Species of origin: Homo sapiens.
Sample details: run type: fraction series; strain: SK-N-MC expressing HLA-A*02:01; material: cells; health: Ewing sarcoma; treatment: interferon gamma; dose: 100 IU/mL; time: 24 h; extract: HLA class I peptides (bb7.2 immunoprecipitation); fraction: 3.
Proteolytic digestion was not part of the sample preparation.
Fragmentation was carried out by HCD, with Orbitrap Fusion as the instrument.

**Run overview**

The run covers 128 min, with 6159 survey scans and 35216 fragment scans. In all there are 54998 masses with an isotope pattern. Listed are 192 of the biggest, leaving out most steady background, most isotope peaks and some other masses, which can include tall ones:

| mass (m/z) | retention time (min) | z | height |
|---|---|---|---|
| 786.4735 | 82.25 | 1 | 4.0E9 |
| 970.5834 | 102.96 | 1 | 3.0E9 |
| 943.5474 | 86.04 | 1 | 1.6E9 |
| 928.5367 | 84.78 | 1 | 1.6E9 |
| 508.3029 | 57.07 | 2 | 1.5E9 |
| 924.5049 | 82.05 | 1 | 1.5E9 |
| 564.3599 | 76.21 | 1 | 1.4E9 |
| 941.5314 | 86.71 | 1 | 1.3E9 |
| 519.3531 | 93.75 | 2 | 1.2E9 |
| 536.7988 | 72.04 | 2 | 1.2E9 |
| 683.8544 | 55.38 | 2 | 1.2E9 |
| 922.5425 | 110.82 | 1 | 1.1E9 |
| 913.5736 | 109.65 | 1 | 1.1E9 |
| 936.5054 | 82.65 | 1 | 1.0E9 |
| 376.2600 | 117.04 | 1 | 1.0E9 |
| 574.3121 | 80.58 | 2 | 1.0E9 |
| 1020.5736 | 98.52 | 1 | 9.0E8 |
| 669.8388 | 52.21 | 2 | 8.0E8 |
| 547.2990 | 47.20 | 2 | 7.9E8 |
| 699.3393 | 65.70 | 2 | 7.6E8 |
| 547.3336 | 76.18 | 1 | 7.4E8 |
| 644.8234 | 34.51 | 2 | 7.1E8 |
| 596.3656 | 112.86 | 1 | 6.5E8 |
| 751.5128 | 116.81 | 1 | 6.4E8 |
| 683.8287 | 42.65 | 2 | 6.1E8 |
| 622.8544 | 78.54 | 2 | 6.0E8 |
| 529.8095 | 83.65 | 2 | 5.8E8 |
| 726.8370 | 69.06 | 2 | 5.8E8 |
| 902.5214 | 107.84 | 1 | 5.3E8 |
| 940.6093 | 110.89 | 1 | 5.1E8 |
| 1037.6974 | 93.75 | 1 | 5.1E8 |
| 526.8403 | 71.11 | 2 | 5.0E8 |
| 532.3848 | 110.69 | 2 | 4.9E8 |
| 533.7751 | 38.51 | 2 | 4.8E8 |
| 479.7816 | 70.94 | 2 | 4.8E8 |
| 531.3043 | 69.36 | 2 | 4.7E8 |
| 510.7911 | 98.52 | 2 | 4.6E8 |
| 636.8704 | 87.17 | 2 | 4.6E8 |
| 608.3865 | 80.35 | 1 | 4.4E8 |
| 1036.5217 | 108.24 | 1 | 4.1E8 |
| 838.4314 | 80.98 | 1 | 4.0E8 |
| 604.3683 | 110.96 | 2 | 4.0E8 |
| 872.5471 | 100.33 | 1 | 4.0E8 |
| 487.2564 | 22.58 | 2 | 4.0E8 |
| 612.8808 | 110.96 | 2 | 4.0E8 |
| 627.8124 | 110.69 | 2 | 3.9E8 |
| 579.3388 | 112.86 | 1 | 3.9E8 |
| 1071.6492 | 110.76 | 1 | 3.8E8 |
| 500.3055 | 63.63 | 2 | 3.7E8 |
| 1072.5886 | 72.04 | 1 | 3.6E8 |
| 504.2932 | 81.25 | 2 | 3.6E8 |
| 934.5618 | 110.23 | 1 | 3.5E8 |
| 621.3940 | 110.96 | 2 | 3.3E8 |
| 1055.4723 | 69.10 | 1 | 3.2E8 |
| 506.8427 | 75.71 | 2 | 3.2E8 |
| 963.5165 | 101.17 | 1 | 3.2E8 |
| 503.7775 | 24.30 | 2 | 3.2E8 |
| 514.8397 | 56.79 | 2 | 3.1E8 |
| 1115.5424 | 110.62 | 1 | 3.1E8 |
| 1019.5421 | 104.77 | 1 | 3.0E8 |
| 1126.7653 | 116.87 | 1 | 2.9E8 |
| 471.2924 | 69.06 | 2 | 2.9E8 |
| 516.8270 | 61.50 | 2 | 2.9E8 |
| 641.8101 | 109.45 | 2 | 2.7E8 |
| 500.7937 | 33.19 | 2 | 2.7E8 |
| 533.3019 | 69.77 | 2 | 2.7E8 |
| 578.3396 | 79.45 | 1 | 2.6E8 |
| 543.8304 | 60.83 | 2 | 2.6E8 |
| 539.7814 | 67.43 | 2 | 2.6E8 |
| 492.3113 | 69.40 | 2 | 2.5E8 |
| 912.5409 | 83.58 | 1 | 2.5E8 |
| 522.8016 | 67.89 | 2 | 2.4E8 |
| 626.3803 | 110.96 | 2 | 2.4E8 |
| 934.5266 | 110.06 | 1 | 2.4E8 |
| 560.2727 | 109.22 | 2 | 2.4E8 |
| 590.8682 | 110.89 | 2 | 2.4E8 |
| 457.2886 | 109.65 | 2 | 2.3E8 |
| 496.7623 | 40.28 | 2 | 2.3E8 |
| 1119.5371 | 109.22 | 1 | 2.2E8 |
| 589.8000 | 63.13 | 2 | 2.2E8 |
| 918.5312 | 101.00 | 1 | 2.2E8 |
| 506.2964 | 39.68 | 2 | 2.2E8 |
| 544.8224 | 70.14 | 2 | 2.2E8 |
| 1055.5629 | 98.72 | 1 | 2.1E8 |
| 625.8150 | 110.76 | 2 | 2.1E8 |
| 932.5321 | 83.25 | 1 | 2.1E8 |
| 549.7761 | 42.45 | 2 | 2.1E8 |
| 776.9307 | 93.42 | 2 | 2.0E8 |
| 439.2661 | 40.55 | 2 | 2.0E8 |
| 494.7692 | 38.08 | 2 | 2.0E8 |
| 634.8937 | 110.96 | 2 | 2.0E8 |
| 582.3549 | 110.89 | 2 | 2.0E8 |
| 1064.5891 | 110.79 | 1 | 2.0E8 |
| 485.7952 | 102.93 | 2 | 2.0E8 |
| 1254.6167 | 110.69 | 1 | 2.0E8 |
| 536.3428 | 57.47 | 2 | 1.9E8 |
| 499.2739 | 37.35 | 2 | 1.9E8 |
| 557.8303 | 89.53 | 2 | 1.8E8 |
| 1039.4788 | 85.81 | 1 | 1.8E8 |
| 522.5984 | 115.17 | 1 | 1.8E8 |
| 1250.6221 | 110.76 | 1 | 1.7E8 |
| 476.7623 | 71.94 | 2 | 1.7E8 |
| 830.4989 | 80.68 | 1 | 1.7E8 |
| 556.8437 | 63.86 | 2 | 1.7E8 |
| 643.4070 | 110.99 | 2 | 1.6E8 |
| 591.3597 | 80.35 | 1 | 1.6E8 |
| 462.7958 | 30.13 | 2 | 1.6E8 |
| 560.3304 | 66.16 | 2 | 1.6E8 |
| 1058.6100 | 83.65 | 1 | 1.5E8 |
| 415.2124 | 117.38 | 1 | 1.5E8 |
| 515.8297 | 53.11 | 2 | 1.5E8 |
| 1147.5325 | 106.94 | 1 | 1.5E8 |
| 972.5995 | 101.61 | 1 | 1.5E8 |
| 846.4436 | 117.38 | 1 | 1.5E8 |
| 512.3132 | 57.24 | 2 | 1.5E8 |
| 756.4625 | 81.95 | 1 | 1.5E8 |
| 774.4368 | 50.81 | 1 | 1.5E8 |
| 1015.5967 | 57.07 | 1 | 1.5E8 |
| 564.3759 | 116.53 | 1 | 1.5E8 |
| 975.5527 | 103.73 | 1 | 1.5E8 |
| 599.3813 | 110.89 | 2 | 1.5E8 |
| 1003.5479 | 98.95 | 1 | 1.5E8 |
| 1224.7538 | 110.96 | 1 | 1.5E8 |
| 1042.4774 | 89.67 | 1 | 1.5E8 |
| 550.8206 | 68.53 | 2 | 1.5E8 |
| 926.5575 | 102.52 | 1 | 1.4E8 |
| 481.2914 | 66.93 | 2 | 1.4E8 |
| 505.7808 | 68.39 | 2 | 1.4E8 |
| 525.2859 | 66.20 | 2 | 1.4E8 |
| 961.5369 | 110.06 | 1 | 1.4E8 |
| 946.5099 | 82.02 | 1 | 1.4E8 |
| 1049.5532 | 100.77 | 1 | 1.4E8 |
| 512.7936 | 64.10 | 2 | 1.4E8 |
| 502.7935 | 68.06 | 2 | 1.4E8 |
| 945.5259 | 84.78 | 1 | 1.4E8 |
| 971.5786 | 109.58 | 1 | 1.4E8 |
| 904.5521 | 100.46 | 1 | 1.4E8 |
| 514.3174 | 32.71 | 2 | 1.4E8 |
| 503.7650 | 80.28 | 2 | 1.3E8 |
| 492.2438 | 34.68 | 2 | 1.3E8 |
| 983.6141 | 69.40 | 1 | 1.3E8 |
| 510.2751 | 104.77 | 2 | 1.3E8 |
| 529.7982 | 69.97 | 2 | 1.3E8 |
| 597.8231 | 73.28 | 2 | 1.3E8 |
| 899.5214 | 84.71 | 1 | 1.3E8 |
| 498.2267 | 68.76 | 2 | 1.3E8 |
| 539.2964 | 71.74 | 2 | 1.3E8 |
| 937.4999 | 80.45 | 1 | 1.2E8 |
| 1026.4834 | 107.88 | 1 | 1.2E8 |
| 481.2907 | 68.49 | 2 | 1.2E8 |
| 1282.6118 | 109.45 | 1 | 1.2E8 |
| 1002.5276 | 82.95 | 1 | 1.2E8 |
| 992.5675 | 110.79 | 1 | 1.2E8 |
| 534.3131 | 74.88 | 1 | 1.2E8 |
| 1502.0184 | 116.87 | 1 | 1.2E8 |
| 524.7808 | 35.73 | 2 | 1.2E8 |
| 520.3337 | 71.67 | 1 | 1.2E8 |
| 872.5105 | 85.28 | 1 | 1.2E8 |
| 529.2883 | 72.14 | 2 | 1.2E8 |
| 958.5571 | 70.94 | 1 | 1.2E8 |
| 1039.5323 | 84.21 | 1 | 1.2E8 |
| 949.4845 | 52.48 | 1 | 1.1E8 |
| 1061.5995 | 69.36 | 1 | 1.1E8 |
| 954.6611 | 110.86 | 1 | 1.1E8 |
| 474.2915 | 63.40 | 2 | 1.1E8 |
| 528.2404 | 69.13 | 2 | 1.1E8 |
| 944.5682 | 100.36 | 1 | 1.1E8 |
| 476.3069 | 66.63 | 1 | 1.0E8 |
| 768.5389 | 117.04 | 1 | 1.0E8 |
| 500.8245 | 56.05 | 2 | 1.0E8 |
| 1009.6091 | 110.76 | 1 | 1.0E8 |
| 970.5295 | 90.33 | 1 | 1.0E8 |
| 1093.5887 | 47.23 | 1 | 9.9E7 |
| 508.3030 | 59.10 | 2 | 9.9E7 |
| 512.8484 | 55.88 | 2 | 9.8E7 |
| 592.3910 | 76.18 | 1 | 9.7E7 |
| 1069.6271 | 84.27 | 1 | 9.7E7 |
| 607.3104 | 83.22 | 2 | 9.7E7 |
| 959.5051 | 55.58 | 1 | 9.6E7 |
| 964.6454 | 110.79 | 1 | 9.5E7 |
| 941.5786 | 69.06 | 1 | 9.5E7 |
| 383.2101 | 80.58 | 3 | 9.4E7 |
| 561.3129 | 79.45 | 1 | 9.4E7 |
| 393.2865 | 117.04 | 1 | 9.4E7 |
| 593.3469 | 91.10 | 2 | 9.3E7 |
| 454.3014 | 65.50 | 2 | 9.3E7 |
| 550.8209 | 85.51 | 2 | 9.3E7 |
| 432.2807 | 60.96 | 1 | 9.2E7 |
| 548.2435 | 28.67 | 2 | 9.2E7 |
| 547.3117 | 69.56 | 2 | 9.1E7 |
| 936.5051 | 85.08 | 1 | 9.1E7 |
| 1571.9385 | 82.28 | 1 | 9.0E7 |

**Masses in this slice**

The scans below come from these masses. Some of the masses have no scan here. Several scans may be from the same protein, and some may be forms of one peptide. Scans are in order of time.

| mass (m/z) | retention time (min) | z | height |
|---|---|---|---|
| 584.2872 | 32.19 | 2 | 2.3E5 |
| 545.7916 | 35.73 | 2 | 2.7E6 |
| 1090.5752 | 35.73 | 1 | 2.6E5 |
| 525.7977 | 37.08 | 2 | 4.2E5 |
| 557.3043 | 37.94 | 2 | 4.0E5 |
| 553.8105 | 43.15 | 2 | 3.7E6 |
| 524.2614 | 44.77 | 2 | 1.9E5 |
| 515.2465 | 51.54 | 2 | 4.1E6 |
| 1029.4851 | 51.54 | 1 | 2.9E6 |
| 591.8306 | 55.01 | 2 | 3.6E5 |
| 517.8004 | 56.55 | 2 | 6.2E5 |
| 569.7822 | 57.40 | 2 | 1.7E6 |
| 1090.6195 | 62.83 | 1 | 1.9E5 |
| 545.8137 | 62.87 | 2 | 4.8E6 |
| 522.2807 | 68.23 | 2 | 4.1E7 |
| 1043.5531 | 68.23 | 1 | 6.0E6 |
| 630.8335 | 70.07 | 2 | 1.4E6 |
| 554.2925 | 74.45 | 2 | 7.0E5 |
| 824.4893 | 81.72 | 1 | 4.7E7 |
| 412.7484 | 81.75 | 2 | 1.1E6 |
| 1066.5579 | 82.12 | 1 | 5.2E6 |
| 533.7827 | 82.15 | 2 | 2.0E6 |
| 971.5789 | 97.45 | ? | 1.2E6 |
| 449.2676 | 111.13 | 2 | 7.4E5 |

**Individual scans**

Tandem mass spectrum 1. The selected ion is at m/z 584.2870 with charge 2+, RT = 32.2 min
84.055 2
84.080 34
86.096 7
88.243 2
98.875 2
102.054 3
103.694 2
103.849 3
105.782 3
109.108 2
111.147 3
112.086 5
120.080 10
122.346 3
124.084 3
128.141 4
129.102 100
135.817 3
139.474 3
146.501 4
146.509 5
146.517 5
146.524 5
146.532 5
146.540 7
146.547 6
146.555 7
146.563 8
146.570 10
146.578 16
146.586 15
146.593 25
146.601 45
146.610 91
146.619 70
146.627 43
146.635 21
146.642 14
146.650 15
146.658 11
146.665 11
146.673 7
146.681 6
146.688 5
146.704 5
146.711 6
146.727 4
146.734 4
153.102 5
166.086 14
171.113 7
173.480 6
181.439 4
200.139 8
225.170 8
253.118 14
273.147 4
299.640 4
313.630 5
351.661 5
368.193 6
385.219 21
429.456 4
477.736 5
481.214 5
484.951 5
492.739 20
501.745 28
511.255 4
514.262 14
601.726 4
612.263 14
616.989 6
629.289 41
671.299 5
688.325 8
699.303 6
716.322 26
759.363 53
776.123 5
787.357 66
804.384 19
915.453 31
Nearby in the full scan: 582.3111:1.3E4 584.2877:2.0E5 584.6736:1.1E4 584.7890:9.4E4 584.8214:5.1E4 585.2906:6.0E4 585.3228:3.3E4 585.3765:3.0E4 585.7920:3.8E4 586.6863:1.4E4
What it could be: {"RLDEDSAKSF": "99%"}
From: Liprin-alpha-3 (PPFIA3, O75145)
Fragment annotation:
84.080 → imm K-NH3
86.096 → imm L/I
102.054 → imm E
112.086 → imm R-NH3
120.080 → imm F
166.086 → y1
253.118 → y2
368.193 → b3-NH3
385.219 → b3
492.739 → b9-H2O^2+
501.745 → b9^2+
514.262 → b4
612.263 → b5-NH3
629.289 → b5
688.325 → a6
716.322 → b6
759.363 → a7
787.357 → b7
915.453 → b8

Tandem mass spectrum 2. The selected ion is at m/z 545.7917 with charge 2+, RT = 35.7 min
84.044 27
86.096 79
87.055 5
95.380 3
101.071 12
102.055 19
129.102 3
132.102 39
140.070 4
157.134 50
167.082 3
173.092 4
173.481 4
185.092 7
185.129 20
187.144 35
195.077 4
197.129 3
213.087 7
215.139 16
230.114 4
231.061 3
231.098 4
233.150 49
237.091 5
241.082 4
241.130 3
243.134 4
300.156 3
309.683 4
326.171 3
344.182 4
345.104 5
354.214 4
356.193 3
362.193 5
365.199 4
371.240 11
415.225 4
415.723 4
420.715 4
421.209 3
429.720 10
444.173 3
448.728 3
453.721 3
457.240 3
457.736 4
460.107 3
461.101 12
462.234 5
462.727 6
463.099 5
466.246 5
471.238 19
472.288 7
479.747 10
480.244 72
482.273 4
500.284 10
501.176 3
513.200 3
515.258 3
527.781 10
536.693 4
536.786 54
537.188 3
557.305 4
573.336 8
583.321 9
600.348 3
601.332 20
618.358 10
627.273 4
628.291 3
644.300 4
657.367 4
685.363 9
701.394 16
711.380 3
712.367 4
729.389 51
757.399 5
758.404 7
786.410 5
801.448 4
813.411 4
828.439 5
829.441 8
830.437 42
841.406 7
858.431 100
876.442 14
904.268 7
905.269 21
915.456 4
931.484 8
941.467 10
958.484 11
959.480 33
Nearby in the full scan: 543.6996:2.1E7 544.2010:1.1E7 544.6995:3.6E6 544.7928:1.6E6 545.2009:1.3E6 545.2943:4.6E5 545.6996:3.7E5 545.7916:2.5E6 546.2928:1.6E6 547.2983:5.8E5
What it could be: {"TLRETQETL": "98%"}
From: Liprin-alpha-1 (PPFIA1, Q13136)
Fragment annotation:
84.044 → imm E-H2O
86.096 → imm L/I
101.071 → imm Q
102.055 → imm E
132.102 → y1
187.144 → a2
197.129 → b2-H2O
213.087 → internal ET-H2O
215.139 → b2
230.114 → internal TQ
231.098 → internal ET
233.150 → y2
344.182 → y3-H2O
354.214 → b3-NH3
356.193 → b6-H2O^2+
362.193 → y3
365.199 → b6^2+
371.240 → b3
420.715 → b7-H2O^2+
421.209 → b7-NH3^2+
429.720 → b7^2+
471.238 → b8-H2O^2+
472.288 → a4
480.244 → b8^2+
482.273 → b4-H2O
500.284 → b4
515.258 → internal RETQ
536.786 → p-H2O^2+
573.336 → a5
583.321 → b5-H2O
601.332 → b5
701.394 → a6
711.380 → b6-H2O
712.367 → b6-NH3
729.389 → b6
830.437 → a7
841.406 → b7-NH3
858.431 → b7
876.442 → y7
931.484 → a8
941.467 → b8-H2O
959.480 → b8

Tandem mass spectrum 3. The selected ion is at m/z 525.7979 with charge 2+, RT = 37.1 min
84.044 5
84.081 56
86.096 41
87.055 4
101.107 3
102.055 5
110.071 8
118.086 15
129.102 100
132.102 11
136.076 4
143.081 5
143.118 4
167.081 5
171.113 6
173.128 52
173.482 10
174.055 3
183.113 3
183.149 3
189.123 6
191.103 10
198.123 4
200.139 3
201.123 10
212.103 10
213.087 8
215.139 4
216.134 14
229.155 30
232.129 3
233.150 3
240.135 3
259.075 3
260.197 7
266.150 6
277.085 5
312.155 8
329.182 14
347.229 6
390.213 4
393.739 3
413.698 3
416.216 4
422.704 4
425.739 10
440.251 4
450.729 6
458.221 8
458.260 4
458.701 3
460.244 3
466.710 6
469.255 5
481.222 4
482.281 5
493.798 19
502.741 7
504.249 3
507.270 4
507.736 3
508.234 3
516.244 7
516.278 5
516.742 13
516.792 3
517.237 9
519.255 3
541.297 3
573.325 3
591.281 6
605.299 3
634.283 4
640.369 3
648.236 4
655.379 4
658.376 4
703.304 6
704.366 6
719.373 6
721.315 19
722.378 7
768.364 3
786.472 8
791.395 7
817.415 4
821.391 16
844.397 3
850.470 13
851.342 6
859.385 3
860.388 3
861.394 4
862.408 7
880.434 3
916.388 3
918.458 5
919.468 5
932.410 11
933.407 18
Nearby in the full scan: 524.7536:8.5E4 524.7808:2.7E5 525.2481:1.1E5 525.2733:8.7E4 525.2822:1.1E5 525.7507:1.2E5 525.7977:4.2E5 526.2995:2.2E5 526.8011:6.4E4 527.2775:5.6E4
What it could be: {"SLKEM[Oxidation]VSKL": "99%"}
From: 6-phosphogluconate dehydrogenase, decarboxylating (PGD, P52209)
Fragment annotation:
84.044 → imm E-H2O
84.081 → imm K-NH3
86.096 → imm L/I
101.107 → imm K
102.055 → imm E
132.102 → y1
173.128 → a2
183.113 → b2-H2O
201.123 → b2
215.139 → y4-NH3^2+
260.197 → y2
347.229 → y3
393.739 → y7-CH4SO^2+
425.739 → y7^2+
440.251 → b4-H2O
458.260 → b4
482.281 → y8^2+
493.798 → p-CH4SO^2+
504.249 → internal KEM[Oxidation]V
516.792 → p-H2O^2+
541.297 → b5-CH4SO
605.299 → b5
640.369 → b6-CH4SO
658.376 → y6-CH4SO
704.366 → b6
722.378 → y6
786.472 → y7-CH4SO
791.395 → b7
850.470 → y7

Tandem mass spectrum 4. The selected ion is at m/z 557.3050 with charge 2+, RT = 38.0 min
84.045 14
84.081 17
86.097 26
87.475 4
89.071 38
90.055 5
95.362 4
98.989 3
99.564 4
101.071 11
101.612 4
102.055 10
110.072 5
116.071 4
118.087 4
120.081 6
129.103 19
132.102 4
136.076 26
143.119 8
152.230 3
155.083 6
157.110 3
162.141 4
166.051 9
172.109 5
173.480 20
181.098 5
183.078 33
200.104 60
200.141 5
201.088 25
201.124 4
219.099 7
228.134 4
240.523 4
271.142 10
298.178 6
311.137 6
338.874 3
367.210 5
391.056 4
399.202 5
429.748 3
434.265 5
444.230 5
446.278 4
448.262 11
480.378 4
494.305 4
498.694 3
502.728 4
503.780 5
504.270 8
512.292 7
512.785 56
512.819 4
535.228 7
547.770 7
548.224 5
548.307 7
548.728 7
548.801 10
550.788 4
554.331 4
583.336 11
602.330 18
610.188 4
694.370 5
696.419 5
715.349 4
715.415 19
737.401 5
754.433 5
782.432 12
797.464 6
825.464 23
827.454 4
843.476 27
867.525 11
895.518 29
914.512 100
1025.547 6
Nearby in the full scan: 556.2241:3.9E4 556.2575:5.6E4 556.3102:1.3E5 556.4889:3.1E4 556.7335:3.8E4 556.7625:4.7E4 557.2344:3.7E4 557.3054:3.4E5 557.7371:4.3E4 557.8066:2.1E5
What it could be: {"AQAQLRNLEA": "99%"}
From: Suppressor of SWI4 1 homolog (PPAN, Q9NQ55)
Fragment annotation:
84.045 → imm E-H2O
86.097 → imm L/I
90.055 → y1
101.071 → imm Q
102.055 → imm E
172.109 → a2
183.078 → b2-NH3
200.104 → b2
200.141 → internal NL-CO
201.088 → y2-H2O
219.099 → y2
228.134 → internal NL
271.142 → b3
399.202 → b4
448.262 → b8^2+
503.780 → b9-H2O^2+
504.270 → b9-NH3^2+
512.292 → b5
512.785 → b9^2+
548.307 → p-H2O^2+
602.330 → y5
715.415 → y6
754.433 → a7
782.432 → b7
825.464 → y7-H2O
843.476 → y7
867.525 → a8
895.518 → b8
914.512 → y8
1025.547 → y9-NH3

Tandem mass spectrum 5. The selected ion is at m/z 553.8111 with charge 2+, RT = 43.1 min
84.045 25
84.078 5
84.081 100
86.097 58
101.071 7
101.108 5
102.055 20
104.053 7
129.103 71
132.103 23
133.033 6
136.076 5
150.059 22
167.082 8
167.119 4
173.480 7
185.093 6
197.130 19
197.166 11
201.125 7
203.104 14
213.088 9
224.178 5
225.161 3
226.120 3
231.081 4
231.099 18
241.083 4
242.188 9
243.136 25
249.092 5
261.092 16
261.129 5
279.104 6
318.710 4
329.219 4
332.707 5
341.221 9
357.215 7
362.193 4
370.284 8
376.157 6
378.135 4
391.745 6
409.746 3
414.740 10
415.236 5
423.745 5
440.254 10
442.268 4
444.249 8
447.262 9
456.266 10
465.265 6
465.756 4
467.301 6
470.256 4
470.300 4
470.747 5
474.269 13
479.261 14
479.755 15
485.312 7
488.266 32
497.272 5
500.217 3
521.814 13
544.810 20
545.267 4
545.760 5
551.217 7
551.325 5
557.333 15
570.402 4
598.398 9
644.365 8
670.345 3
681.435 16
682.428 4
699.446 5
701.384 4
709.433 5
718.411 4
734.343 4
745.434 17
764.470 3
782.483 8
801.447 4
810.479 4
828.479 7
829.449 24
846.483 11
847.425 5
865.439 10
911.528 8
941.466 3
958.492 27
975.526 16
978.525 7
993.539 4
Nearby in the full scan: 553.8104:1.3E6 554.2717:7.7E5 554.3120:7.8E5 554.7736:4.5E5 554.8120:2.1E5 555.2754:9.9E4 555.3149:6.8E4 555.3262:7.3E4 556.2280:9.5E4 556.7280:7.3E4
What it could be: {"KLKDIM[Oxidation]TEI": "99%"}
From: Sentrin-specific protease 7 (SENP7, Q9BQF6)
Fragment annotation:
84.045 → imm E-H2O
84.081 → imm K-NH3
86.097 → imm L/I
101.108 → a1
102.055 → imm E
104.053 → imm M
132.103 → y1
224.178 → b2-H2O
225.161 → b2-NH3
242.188 → b2
243.136 → y2-H2O
357.215 → internal LKD
362.193 → y3
370.284 → b3
376.157 → internal DIM[Oxidation]
378.135 → internal M[Oxidation]TE
414.740 → b7-H2O^2+
415.236 → b7-NH3^2+
423.745 → b7^2+
467.301 → b4-H2O
470.300 → internal LKDI
479.261 → b8-H2O^2+
479.755 → b8-NH3^2+
485.312 → b4
488.266 → b8^2+
521.814 → p-CH4SO^2+
544.810 → p-H2O^2+
570.402 → a5
598.398 → b5
681.435 → b6-CH4SO
745.434 → b6
782.483 → b7-CH4SO
801.447 → y7-CH4SO
828.479 → b7-H2O
829.449 → b7-NH3
846.483 → b7
847.425 → y7-H2O
865.439 → y7
911.528 → b8-CH4SO
958.492 → b8-NH3
975.526 → b8
978.525 → y8
Probable second peptide in the scan: KLSDISGQEM, charge 2, m/z 554.27; its peaks: y1 150.059, y2 279.104, b3 329.219, b4 444.249, y5 551.217, b5 557.333, b6 644.365, b7 701.384

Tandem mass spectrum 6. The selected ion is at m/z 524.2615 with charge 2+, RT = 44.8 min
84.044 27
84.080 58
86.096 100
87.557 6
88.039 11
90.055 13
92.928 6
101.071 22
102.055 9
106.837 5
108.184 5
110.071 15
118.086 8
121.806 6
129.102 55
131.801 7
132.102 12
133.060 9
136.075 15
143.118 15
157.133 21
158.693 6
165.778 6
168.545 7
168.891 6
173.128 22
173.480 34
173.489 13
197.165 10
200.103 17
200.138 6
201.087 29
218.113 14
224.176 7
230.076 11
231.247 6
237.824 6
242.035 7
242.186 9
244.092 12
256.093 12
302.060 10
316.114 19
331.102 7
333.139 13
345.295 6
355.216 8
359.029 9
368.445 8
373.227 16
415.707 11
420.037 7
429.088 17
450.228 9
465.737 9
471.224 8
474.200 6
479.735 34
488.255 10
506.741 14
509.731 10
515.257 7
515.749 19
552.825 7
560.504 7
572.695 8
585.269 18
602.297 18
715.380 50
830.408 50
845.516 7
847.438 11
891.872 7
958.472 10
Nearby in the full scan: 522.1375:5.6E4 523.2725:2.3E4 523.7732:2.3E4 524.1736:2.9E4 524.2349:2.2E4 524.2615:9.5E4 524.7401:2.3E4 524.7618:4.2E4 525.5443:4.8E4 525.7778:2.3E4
What it could be: {"KLMDNIDQA": "99%"}
From: Procollagen galactosyltransferase 2 (COLGALT2, Q8IYK4)
Fragment annotation:
84.044 → imm Q-NH3
84.080 → imm K-NH3
86.096 → imm L/I
88.039 → imm D
90.055 → y1
101.071 → imm Q
200.103 → y2-H2O
201.087 → y2-NH3
218.113 → y2
224.176 → b2-H2O
230.076 → internal DN
242.186 → b2
244.092 → internal DQ
316.114 → y3-NH3
333.139 → y3
355.216 → b3-H2O
373.227 → b3
415.707 → b7^2+
471.224 → b4-NH3
474.200 → internal LMDN
479.735 → b8^2+
488.255 → b4
515.257 → p-H2O^2+
515.749 → p-NH3^2+
585.269 → b5-NH3
602.297 → b5
715.380 → b6
830.408 → b7
958.472 → b8

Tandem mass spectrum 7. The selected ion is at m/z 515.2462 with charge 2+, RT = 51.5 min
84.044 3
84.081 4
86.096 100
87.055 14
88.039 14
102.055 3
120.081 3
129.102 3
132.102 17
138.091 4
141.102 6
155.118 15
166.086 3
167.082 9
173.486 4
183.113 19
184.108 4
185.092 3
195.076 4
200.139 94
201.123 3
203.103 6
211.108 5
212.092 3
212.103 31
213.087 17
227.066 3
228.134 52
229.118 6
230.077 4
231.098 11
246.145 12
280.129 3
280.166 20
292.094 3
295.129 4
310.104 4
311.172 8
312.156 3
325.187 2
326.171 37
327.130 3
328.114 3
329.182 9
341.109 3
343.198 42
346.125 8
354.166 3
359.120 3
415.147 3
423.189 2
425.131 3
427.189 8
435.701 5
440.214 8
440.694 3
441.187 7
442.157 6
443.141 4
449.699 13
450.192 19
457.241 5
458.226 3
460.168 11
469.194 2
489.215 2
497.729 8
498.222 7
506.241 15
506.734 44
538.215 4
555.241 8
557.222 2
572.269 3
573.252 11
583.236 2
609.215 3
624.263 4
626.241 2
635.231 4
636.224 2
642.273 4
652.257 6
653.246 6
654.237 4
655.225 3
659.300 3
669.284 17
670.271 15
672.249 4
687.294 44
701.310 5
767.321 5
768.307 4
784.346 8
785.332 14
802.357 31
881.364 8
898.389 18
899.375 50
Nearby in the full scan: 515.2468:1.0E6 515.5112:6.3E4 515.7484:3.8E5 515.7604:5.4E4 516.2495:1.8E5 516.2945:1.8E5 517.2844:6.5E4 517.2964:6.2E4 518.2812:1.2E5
What it could be: {"NLTEDNPNL": "99%"}
From: Sentrin-specific protease 7 (SENP7, Q9BQF6)
Fragment annotation:
84.044 → imm E-H2O
86.096 → imm L/I
87.055 → a1
88.039 → imm D
102.055 → imm E
132.102 → y1
184.108 → internal NP-CO
200.139 → a2
203.103 → internal TE-CO
211.108 → b2-NH3
212.103 → internal NP
213.087 → internal TE-H2O
228.134 → b2
229.118 → y2-NH3
230.077 → internal DN
231.098 → internal TE
246.145 → y2
311.172 → b3-H2O
312.156 → b3-NH3
325.187 → y3-H2O
326.171 → y3-NH3
327.130 → internal DNP
328.114 → internal TED-H2O
329.182 → b3
341.109 → internal EDN-H2O
343.198 → y3
346.125 → internal TED
359.120 → internal EDN
440.214 → b4-H2O
457.241 → y4
458.226 → b4
460.168 → internal TEDN
506.241 → p-H2O^2+
506.734 → p-NH3^2+
555.241 → b5-H2O
572.269 → y5
573.252 → b5
659.300 → a6
669.284 → b6-H2O
670.271 → b6-NH3
687.294 → b6
701.310 → y6
767.321 → b7-NH3
784.346 → b7
785.332 → y7-NH3
802.357 → y7
881.364 → b8-NH3
898.389 → b8

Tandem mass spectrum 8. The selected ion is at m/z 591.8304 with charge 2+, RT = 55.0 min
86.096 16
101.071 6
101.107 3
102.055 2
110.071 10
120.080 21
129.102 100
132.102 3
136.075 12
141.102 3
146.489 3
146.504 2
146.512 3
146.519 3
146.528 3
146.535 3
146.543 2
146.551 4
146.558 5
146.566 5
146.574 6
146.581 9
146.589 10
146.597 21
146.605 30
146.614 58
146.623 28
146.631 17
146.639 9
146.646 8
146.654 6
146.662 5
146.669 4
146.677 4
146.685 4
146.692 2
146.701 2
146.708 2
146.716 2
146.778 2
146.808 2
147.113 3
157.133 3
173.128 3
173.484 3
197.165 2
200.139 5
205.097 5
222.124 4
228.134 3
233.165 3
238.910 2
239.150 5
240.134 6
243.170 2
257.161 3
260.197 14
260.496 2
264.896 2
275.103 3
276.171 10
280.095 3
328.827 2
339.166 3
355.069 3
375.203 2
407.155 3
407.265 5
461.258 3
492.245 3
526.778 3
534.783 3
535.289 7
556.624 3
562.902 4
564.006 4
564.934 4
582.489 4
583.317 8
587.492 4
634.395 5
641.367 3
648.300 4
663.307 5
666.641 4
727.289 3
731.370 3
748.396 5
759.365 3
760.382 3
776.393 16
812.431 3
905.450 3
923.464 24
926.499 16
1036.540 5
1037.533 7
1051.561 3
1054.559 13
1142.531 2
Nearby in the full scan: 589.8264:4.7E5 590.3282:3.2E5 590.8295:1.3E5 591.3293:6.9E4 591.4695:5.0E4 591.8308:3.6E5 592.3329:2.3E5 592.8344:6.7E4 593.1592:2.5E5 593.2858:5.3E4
What it could be: {"KQYEGGIFKI": "99%"}
From: Uridine 5'-monophosphate synthase (UMPS, P11172)
Fragment annotation:
86.096 → imm L/I
101.071 → imm Q
101.107 → a1
102.055 → imm E
120.080 → imm F
132.102 → y1
136.075 → imm Y
228.134 → internal GGI
239.150 → b2-H2O
240.134 → b2-NH3
243.170 → y2-NH3
257.161 → b2
260.197 → y2
375.203 → internal GGIF
407.155 → internal YEGG
407.265 → y3
583.317 → p-NH3^2+
634.395 → y6
663.307 → b6
748.396 → a7
759.365 → b7-NH3
776.393 → b7
905.450 → b8-H2O
923.464 → b8
926.499 → y8
1036.540 → y9-H2O
1037.533 → y9-NH3
1051.561 → b9
1054.559 → y9

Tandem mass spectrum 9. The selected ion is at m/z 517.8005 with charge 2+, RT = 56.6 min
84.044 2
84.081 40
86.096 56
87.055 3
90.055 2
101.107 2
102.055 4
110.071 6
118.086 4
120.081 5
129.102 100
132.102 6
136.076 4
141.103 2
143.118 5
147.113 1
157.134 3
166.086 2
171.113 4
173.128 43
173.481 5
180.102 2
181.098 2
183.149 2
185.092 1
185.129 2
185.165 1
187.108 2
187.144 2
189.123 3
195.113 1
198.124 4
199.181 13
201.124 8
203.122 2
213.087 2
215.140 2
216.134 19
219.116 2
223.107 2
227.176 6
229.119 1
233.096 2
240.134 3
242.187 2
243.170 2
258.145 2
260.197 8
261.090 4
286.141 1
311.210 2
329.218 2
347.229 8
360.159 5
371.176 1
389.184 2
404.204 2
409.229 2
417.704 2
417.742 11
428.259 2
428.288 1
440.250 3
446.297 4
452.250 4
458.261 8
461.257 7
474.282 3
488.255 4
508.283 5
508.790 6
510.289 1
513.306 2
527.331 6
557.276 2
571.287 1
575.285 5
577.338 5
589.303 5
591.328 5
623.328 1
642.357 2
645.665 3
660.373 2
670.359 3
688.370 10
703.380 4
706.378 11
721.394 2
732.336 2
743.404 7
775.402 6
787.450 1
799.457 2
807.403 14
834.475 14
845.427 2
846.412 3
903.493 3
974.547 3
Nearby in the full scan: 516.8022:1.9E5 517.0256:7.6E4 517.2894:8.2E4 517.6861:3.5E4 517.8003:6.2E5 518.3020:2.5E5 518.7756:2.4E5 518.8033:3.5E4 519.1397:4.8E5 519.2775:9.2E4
Compared with scan 3, this peptide measures about 15.99 Da lighter. Recurring here: that scan's b2, b4, y1, y2 and y3. Shifted by that mass: that scan's b5 to 589.303, b6 to 688.370, b7 to 775.402, y6 to 706.378, y7 to 834.475.
What it could be: {"SLKEMVSKL": "99%"}
From: 6-phosphogluconate dehydrogenase, decarboxylating (PGD, P52209)
Fragment annotation:
84.044 → imm E-H2O
84.081 → imm K-NH3
86.096 → imm L/I
101.107 → imm K
102.055 → imm E
132.102 → y1
173.128 → a2
201.124 → b2
215.140 → y4-NH3^2+
242.187 → y2-H2O
243.170 → y2-NH3
260.197 → y2
311.210 → b3-H2O
329.218 → b3
347.229 → y3
360.159 → internal EMV
371.176 → internal KEM-H2O
389.184 → internal KEM
409.229 → y7-NH3^2+
417.742 → y7^2+
428.288 → y4-H2O
440.250 → b4-H2O
446.297 → y4
452.250 → b8^2+
458.261 → b4
474.282 → y8^2+
488.255 → internal KEMV
508.790 → p-H2O^2+
571.287 → b5-H2O
577.338 → y5
589.303 → b5
660.373 → a6
670.359 → b6-H2O
688.370 → b6
706.378 → y6
775.402 → b7
834.475 → y7
903.493 → b8

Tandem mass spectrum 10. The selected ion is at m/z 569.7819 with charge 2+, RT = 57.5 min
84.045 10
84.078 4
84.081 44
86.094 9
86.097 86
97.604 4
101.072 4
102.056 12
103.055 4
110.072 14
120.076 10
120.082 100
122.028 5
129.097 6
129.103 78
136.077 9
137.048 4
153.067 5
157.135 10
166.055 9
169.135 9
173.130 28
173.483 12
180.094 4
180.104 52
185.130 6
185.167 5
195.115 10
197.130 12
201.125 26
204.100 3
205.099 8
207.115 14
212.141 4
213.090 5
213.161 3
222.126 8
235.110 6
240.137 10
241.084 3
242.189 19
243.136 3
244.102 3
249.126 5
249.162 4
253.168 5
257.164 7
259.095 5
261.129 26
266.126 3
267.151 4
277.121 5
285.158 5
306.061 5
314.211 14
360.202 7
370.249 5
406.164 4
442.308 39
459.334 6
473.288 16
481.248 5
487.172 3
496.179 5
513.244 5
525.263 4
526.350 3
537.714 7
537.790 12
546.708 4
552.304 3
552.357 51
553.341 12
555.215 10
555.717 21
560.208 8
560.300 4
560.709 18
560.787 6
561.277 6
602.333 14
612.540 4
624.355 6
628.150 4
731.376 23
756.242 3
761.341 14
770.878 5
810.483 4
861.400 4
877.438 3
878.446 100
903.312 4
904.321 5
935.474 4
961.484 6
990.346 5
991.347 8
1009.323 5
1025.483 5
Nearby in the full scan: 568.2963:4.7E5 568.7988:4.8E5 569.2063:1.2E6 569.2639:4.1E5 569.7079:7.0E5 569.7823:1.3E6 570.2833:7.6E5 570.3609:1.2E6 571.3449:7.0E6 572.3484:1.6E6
What it could be: {"LM[Oxidation]FEELRNA": "99%"}
From: RNA-splicing ligase RtcB homolog (RTCB, Q9Y3I0)
Fragment annotation:
84.045 → imm E-H2O
86.097 → imm L/I
102.056 → imm E
120.082 → imm F
197.130 → b2-CH4SO
204.100 → y2
261.129 → b2
360.202 → y3
406.164 → internal FEE
473.288 → y4
481.248 → y8-CH4SO^2+
513.244 → y8^2+
525.263 → b8^2+
537.790 → p-CH4SO^2+
560.787 → p-H2O^2+
561.277 → p-NH3^2+
602.333 → y5
731.376 → y6
878.446 → y7
935.474 → b7
961.484 → y8-CH4SO
1025.483 → y8

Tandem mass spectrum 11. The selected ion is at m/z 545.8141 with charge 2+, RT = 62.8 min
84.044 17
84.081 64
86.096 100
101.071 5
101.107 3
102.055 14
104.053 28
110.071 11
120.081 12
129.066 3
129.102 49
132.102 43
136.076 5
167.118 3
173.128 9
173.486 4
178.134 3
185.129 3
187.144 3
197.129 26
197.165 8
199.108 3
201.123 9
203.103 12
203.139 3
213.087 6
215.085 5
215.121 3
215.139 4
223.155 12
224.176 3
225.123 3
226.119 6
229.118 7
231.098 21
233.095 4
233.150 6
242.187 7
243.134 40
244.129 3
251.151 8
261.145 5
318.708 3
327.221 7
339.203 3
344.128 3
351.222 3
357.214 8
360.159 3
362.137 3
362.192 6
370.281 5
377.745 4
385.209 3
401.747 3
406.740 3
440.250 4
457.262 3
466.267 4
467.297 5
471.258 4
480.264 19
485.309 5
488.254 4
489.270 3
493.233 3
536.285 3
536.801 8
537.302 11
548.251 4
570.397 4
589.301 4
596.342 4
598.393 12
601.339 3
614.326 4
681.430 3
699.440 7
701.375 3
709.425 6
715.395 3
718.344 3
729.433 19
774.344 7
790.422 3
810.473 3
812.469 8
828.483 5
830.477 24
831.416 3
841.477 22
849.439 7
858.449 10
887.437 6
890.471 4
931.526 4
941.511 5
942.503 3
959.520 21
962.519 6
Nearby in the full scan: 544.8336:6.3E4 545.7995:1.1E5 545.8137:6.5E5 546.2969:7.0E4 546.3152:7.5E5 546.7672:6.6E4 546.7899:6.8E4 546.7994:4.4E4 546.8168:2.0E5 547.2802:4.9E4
Relative to scan 5, the neutral mass is about 15.99 Da lighter. The peaks in common include scan 5's b2, b3, b4, b5, y1 and y3. Shifted by that mass, divided by the ion's charge: that scan's b6 to 729.433, b7 to 830.477, b8 to 959.520, b8^2+ to 480.264, y7 to 849.439.
What it could be: {"KLKDIMTEI": "99%"}
From: Sentrin-specific protease 7 (SENP7, Q9BQF6)
Fragment annotation:
84.044 → imm E-H2O
84.081 → imm K-NH3
86.096 → imm L/I
101.107 → a1
102.055 → imm E
104.053 → imm M
132.102 → y1
201.123 → internal DI-CO
203.103 → internal TE-CO
213.087 → internal TE-H2O
215.085 → internal MT-H2O
224.176 → b2-H2O
229.118 → internal DI
231.098 → internal TE
233.095 → internal MT
242.187 → b2
243.134 → y2-H2O
244.129 → internal KD
261.145 → y2
344.128 → internal MTE-H2O
357.214 → internal LKD
360.159 → internal DIM
362.137 → internal MTE
362.192 → y3
370.281 → b3
406.740 → b7-H2O^2+
467.297 → b4-H2O
471.258 → b8-H2O^2+
480.264 → b8^2+
485.309 → b4
488.254 → internal KDIM
493.233 → y4
537.302 → p-NH3^2+
570.397 → a5
598.393 → b5
729.433 → b6
812.469 → b7-H2O
830.477 → b7
849.439 → y7
931.526 → a8
941.511 → b8-H2O
942.503 → b8-NH3
959.520 → b8
962.519 → y8

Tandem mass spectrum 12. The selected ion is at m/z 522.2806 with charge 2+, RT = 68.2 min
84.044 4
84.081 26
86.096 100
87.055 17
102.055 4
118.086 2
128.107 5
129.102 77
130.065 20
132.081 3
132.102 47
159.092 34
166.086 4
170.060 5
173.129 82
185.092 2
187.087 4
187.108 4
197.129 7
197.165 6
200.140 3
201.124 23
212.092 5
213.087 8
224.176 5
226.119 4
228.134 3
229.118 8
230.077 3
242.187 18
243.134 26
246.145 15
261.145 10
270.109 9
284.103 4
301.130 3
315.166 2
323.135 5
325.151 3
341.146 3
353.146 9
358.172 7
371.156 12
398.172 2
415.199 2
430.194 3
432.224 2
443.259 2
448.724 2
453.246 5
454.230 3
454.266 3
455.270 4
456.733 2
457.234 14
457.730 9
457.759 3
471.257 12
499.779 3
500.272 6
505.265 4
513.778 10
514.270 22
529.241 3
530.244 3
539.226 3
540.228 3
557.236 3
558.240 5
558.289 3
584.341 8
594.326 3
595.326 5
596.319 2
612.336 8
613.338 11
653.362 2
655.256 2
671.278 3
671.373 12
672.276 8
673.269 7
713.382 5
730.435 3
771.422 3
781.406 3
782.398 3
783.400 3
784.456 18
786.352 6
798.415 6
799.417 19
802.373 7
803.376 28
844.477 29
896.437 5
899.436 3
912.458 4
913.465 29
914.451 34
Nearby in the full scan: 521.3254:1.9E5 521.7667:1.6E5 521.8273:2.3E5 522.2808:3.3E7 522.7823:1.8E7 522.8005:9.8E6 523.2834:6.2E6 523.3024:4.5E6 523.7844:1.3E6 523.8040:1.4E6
What it could be: {"KLPDGTWNL": "99%"}
From: Dual specificity tyrosine-phosphorylation-regulated kinase 1A (DYRK1A, Q13627)
Fragment annotation:
84.081 → imm K-NH3
86.096 → imm L/I
87.055 → imm N
132.102 → y1
159.092 → imm W
224.176 → b2-H2O
228.134 → y2-H2O
229.118 → y2-NH3
242.187 → b2
246.145 → y2
270.109 → internal PDG
371.156 → internal PDGT
415.199 → y3-NH3
432.224 → y3
454.266 → b4
456.733 → b8^2+
557.236 → internal PDGTW
584.341 → a6
594.326 → b6-H2O
612.336 → b6
671.278 → internal PDGTWN
798.415 → b7
802.373 → y7
912.458 → b8
Probable second peptide in the scan: SINDKIIEL, charge 2, m/z 522.80; its peaks: b2 201.124, y2 261.145, b3 315.166, b4 430.194, b5 558.289, b6 671.373, y6 730.435, b7 784.456, y7 844.477

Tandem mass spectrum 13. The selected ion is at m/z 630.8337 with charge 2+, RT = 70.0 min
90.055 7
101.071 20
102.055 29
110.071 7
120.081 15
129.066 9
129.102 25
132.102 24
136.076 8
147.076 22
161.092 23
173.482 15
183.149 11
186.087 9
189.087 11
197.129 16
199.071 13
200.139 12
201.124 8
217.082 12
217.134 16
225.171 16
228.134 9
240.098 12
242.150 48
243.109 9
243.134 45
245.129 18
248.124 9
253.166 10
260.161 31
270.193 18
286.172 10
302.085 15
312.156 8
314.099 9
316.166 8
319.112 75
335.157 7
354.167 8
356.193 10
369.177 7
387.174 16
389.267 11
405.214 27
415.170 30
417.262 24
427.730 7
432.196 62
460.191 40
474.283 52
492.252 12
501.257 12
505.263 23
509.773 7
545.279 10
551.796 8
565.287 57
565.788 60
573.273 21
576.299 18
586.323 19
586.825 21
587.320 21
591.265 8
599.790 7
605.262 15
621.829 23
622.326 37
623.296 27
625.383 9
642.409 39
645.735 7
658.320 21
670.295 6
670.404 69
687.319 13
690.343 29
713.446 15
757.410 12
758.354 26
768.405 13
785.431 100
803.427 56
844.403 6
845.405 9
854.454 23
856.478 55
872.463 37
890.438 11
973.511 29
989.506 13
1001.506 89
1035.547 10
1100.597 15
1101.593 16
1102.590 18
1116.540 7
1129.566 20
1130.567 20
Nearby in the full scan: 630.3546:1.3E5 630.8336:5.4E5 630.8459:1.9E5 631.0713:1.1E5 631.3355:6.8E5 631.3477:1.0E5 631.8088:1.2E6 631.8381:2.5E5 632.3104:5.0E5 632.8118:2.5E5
What it could be: {"RLFGPVDSEQL": "99%"}
From: Cyclin-dependent kinase inhibitor 1 (CDKN1A, P38936)
Fragment annotation:
101.071 → imm Q
102.055 → imm E
120.081 → imm F
132.102 → y1
242.150 → y2-H2O
243.134 → y2-NH3
253.166 → b2-NH3
260.161 → y2
270.193 → b2
286.172 → b5^2+
312.156 → internal PVD
369.177 → internal GPVD
389.267 → a3
417.262 → b3
427.730 → b8-H2O^2+
474.283 → b4
492.252 → b9-H2O^2+
501.257 → b9^2+
565.287 → b10^2+
565.788 → b10^2+ M+1
591.265 → y5
621.829 → p-H2O^2+
622.326 → p-NH3^2+
642.409 → a6
670.404 → b6
768.405 → b7-NH3
785.431 → b7
844.403 → y8
854.454 → b8-H2O
872.463 → b8
973.511 → a9
1001.506 → b9
1129.566 → b10
1130.567 → b10 M+1

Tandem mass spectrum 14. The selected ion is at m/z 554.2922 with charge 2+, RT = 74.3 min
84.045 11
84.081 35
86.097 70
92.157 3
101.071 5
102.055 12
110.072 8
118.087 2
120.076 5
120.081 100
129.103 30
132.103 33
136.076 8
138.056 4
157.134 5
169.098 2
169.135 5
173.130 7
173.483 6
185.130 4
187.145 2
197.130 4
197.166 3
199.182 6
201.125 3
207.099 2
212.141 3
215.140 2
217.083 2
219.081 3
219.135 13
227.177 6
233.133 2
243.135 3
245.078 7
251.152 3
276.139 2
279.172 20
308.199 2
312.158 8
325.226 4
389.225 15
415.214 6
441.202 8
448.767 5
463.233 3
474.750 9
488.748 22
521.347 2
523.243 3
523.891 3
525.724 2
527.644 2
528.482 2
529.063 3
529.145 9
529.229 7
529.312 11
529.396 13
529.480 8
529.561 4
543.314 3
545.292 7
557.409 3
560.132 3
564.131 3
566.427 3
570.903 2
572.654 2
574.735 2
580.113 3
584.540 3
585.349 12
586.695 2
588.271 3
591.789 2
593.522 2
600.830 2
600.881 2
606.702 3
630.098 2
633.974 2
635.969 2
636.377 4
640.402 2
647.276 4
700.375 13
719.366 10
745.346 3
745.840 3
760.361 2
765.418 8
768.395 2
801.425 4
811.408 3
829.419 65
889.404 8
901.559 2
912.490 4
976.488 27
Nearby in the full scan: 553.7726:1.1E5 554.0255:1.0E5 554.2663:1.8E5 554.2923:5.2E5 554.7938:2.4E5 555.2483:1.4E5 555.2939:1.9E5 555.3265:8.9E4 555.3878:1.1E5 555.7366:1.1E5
What it could be: {"KM[Oxidation]LPVDEFL": "99%"}
From: Procollagen galactosyltransferase 2 (COLGALT2, Q8IYK4) (or a close relative)
Fragment annotation:
84.045 → imm E-H2O
84.081 → imm K-NH3
86.097 → imm L/I
102.055 → imm E
120.081 → imm F
132.103 → y1
169.135 → internal PV-CO
197.130 → internal PV
212.141 → b2-CH4SO
217.083 → internal DE-CO
245.078 → internal DE
276.139 → b2
279.172 → y2
312.158 → internal PVD
325.226 → b3-CH4SO
389.225 → b3
415.214 → b7^2+
441.202 → internal PVDE
488.748 → b8^2+
521.347 → b5-CH4SO
523.243 → y4
545.292 → p-H2O^2+
585.349 → b5
588.271 → internal PVDEF
636.377 → b6-CH4SO
700.375 → b6
719.366 → y6
765.418 → b7-CH4SO
801.425 → a7
811.408 → b7-H2O
829.419 → b7
912.490 → b8-CH4SO
976.488 → b8

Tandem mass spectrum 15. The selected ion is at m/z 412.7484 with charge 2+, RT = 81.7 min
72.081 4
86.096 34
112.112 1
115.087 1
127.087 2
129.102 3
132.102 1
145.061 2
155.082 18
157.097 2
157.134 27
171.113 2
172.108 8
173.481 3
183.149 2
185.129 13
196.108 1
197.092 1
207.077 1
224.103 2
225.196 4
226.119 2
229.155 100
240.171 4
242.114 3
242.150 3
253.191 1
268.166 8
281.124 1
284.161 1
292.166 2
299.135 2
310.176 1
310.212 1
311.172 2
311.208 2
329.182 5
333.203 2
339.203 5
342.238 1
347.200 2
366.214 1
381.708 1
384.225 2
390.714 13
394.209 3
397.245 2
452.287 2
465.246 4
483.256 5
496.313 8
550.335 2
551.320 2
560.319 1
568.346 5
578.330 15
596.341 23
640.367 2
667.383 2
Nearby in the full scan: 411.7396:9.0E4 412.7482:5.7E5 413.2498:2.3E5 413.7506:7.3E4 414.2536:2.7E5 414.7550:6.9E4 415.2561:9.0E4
What it could be: {"ALGSPGLPL": "99%"}
From: Liprin-alpha-3 (PPFIA3, O75145)
Fragment annotation:
86.096 → imm L/I
127.087 → internal PG-CO
132.102 → y1
145.061 → internal GS
155.082 → internal PG
157.134 → a2
171.113 → internal LG
185.129 → b2
224.103 → internal GSP-H2O
229.155 → y2
242.114 → internal GSP
242.150 → b3
268.166 → internal PGL
299.135 → internal GSPG
311.172 → b4-H2O
329.182 → b4
342.238 → y3
465.246 → b6-H2O
483.256 → b6
496.313 → y5
568.346 → a7
578.330 → b7-H2O
596.341 → b7
640.367 → y7

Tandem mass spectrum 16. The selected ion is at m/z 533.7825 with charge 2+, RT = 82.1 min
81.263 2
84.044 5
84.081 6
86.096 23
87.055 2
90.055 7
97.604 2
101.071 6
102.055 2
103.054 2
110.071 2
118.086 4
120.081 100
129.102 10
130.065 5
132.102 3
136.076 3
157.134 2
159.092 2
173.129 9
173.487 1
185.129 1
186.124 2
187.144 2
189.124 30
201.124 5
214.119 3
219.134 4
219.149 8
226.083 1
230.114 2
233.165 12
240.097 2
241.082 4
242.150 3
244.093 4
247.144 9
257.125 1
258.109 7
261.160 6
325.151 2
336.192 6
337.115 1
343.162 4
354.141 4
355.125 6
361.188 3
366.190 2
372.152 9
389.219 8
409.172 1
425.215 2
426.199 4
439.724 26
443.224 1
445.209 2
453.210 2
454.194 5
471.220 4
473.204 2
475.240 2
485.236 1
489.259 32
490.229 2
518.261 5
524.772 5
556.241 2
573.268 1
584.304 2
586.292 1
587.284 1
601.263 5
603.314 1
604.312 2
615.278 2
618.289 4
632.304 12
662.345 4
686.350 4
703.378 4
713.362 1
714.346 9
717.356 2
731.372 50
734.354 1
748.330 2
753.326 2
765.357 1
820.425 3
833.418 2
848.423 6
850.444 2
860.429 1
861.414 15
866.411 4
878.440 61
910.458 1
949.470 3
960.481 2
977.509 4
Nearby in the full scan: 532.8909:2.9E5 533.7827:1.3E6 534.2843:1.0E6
What it could be: {"FIQENVFVA": "99%"}
From: Uridine 5'-monophosphate synthase (UMPS, P11172)
Fragment annotation:
84.044 → imm E-H2O
86.096 → imm L/I
87.055 → imm N
90.055 → y1
101.071 → imm Q
102.055 → imm E
120.081 → imm F
186.124 → internal NV-CO
189.124 → y2
214.119 → internal NV
219.149 → internal VF-CO
226.083 → internal EN-H2O
230.114 → internal QE-CO
233.165 → a2
240.097 → internal QE-H2O
242.150 → internal IQ
244.093 → internal EN
247.144 → internal VF
258.109 → internal QE
261.160 → b2
325.151 → internal ENV-H2O
336.192 → y3
343.162 → internal ENV
354.141 → internal QEN-H2O
361.188 → internal NVF
372.152 → internal QEN
389.219 → b3
471.220 → internal QENV
485.236 → internal IQEN
490.229 → internal ENVF
518.261 → b4
524.772 → p-H2O^2+
604.312 → a5
615.278 → b5-NH3
632.304 → b5
703.378 → a6
713.362 → b6-H2O
714.346 → b6-NH3
731.372 → b6
850.444 → a7
860.429 → b7-H2O
861.414 → b7-NH3
878.440 → b7
960.481 → b8-NH3
977.509 → b8

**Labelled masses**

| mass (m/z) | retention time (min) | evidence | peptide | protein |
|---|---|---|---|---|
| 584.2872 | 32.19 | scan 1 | RLDEDSAKSF | PPFIA3 |
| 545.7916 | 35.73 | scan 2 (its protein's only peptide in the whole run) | TLRETQETL | PPFIA1 (rests on one peptide) |
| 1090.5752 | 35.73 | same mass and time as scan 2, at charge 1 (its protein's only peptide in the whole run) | TLRETQETL | PPFIA1 (rests on one peptide) |
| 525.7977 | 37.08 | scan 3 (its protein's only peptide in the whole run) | SLKEM[Oxidation]VSKL | PGD (rests on one peptide) |
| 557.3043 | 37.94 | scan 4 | AQAQLRNLEA | PPAN |
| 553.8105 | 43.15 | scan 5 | KLKDIM[Oxidation]TEI | SENP7 |
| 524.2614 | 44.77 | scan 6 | KLMDNIDQA | COLGALT2 |
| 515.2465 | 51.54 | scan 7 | NLTEDNPNL | SENP7 |
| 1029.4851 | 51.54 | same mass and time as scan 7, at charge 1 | NLTEDNPNL | SENP7 |
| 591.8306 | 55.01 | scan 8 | KQYEGGIFKI | UMPS |
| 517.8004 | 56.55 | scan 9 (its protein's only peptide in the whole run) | SLKEMVSKL | PGD (rests on one peptide) |
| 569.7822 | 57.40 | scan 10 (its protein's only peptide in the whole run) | LM[Oxidation]FEELRNA | RTCB (rests on one peptide) |
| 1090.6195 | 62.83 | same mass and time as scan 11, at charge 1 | KLKDIMTEI | SENP7 |
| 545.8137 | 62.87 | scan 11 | KLKDIMTEI | SENP7 |
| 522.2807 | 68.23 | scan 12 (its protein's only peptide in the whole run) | KLPDGTWNL | DYRK1A (rests on one peptide) |
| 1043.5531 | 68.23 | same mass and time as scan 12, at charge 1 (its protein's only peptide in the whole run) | KLPDGTWNL | DYRK1A (rests on one peptide) |
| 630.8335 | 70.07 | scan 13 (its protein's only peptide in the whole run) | RLFGPVDSEQL | CDKN1A (rests on one peptide) |
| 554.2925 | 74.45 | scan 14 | KM[Oxidation]LPVDEFL | COLGALT2 (or a close relative) |
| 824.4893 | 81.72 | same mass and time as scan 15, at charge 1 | ALGSPGLPL | PPFIA3 |
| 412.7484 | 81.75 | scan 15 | ALGSPGLPL | PPFIA3 |
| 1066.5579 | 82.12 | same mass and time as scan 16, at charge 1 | FIQENVFVA | UMPS |
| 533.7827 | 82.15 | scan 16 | FIQENVFVA | UMPS |
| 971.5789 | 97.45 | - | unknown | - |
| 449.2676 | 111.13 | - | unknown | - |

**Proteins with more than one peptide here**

- Scans 1 and 15: 2 peptides of Liprin-alpha-3 (PPFIA3, O75145). These scans cover residues 1115-1124 and 1161-1169 of its 1194 residues.
- Scans 5, 7 and 11: 2 peptides of Sentrin-specific protease 7 (SENP7, Q9BQF6). These scans cover residues 634-642 and 818-826 of its 1050 residues.
- Scans 6 and 14: 2 peptides of Procollagen galactosyltransferase 2 (COLGALT2, Q8IYK4). These scans cover residues 451-459 and 518-526 of its 626 residues. 1 of the peptides could also come from a close relative.
- Scans 8 and 16: 2 peptides of Uridine 5'-monophosphate synthase (UMPS, P11172). These scans cover residues 200-208 and 324-333 of its 480 residues.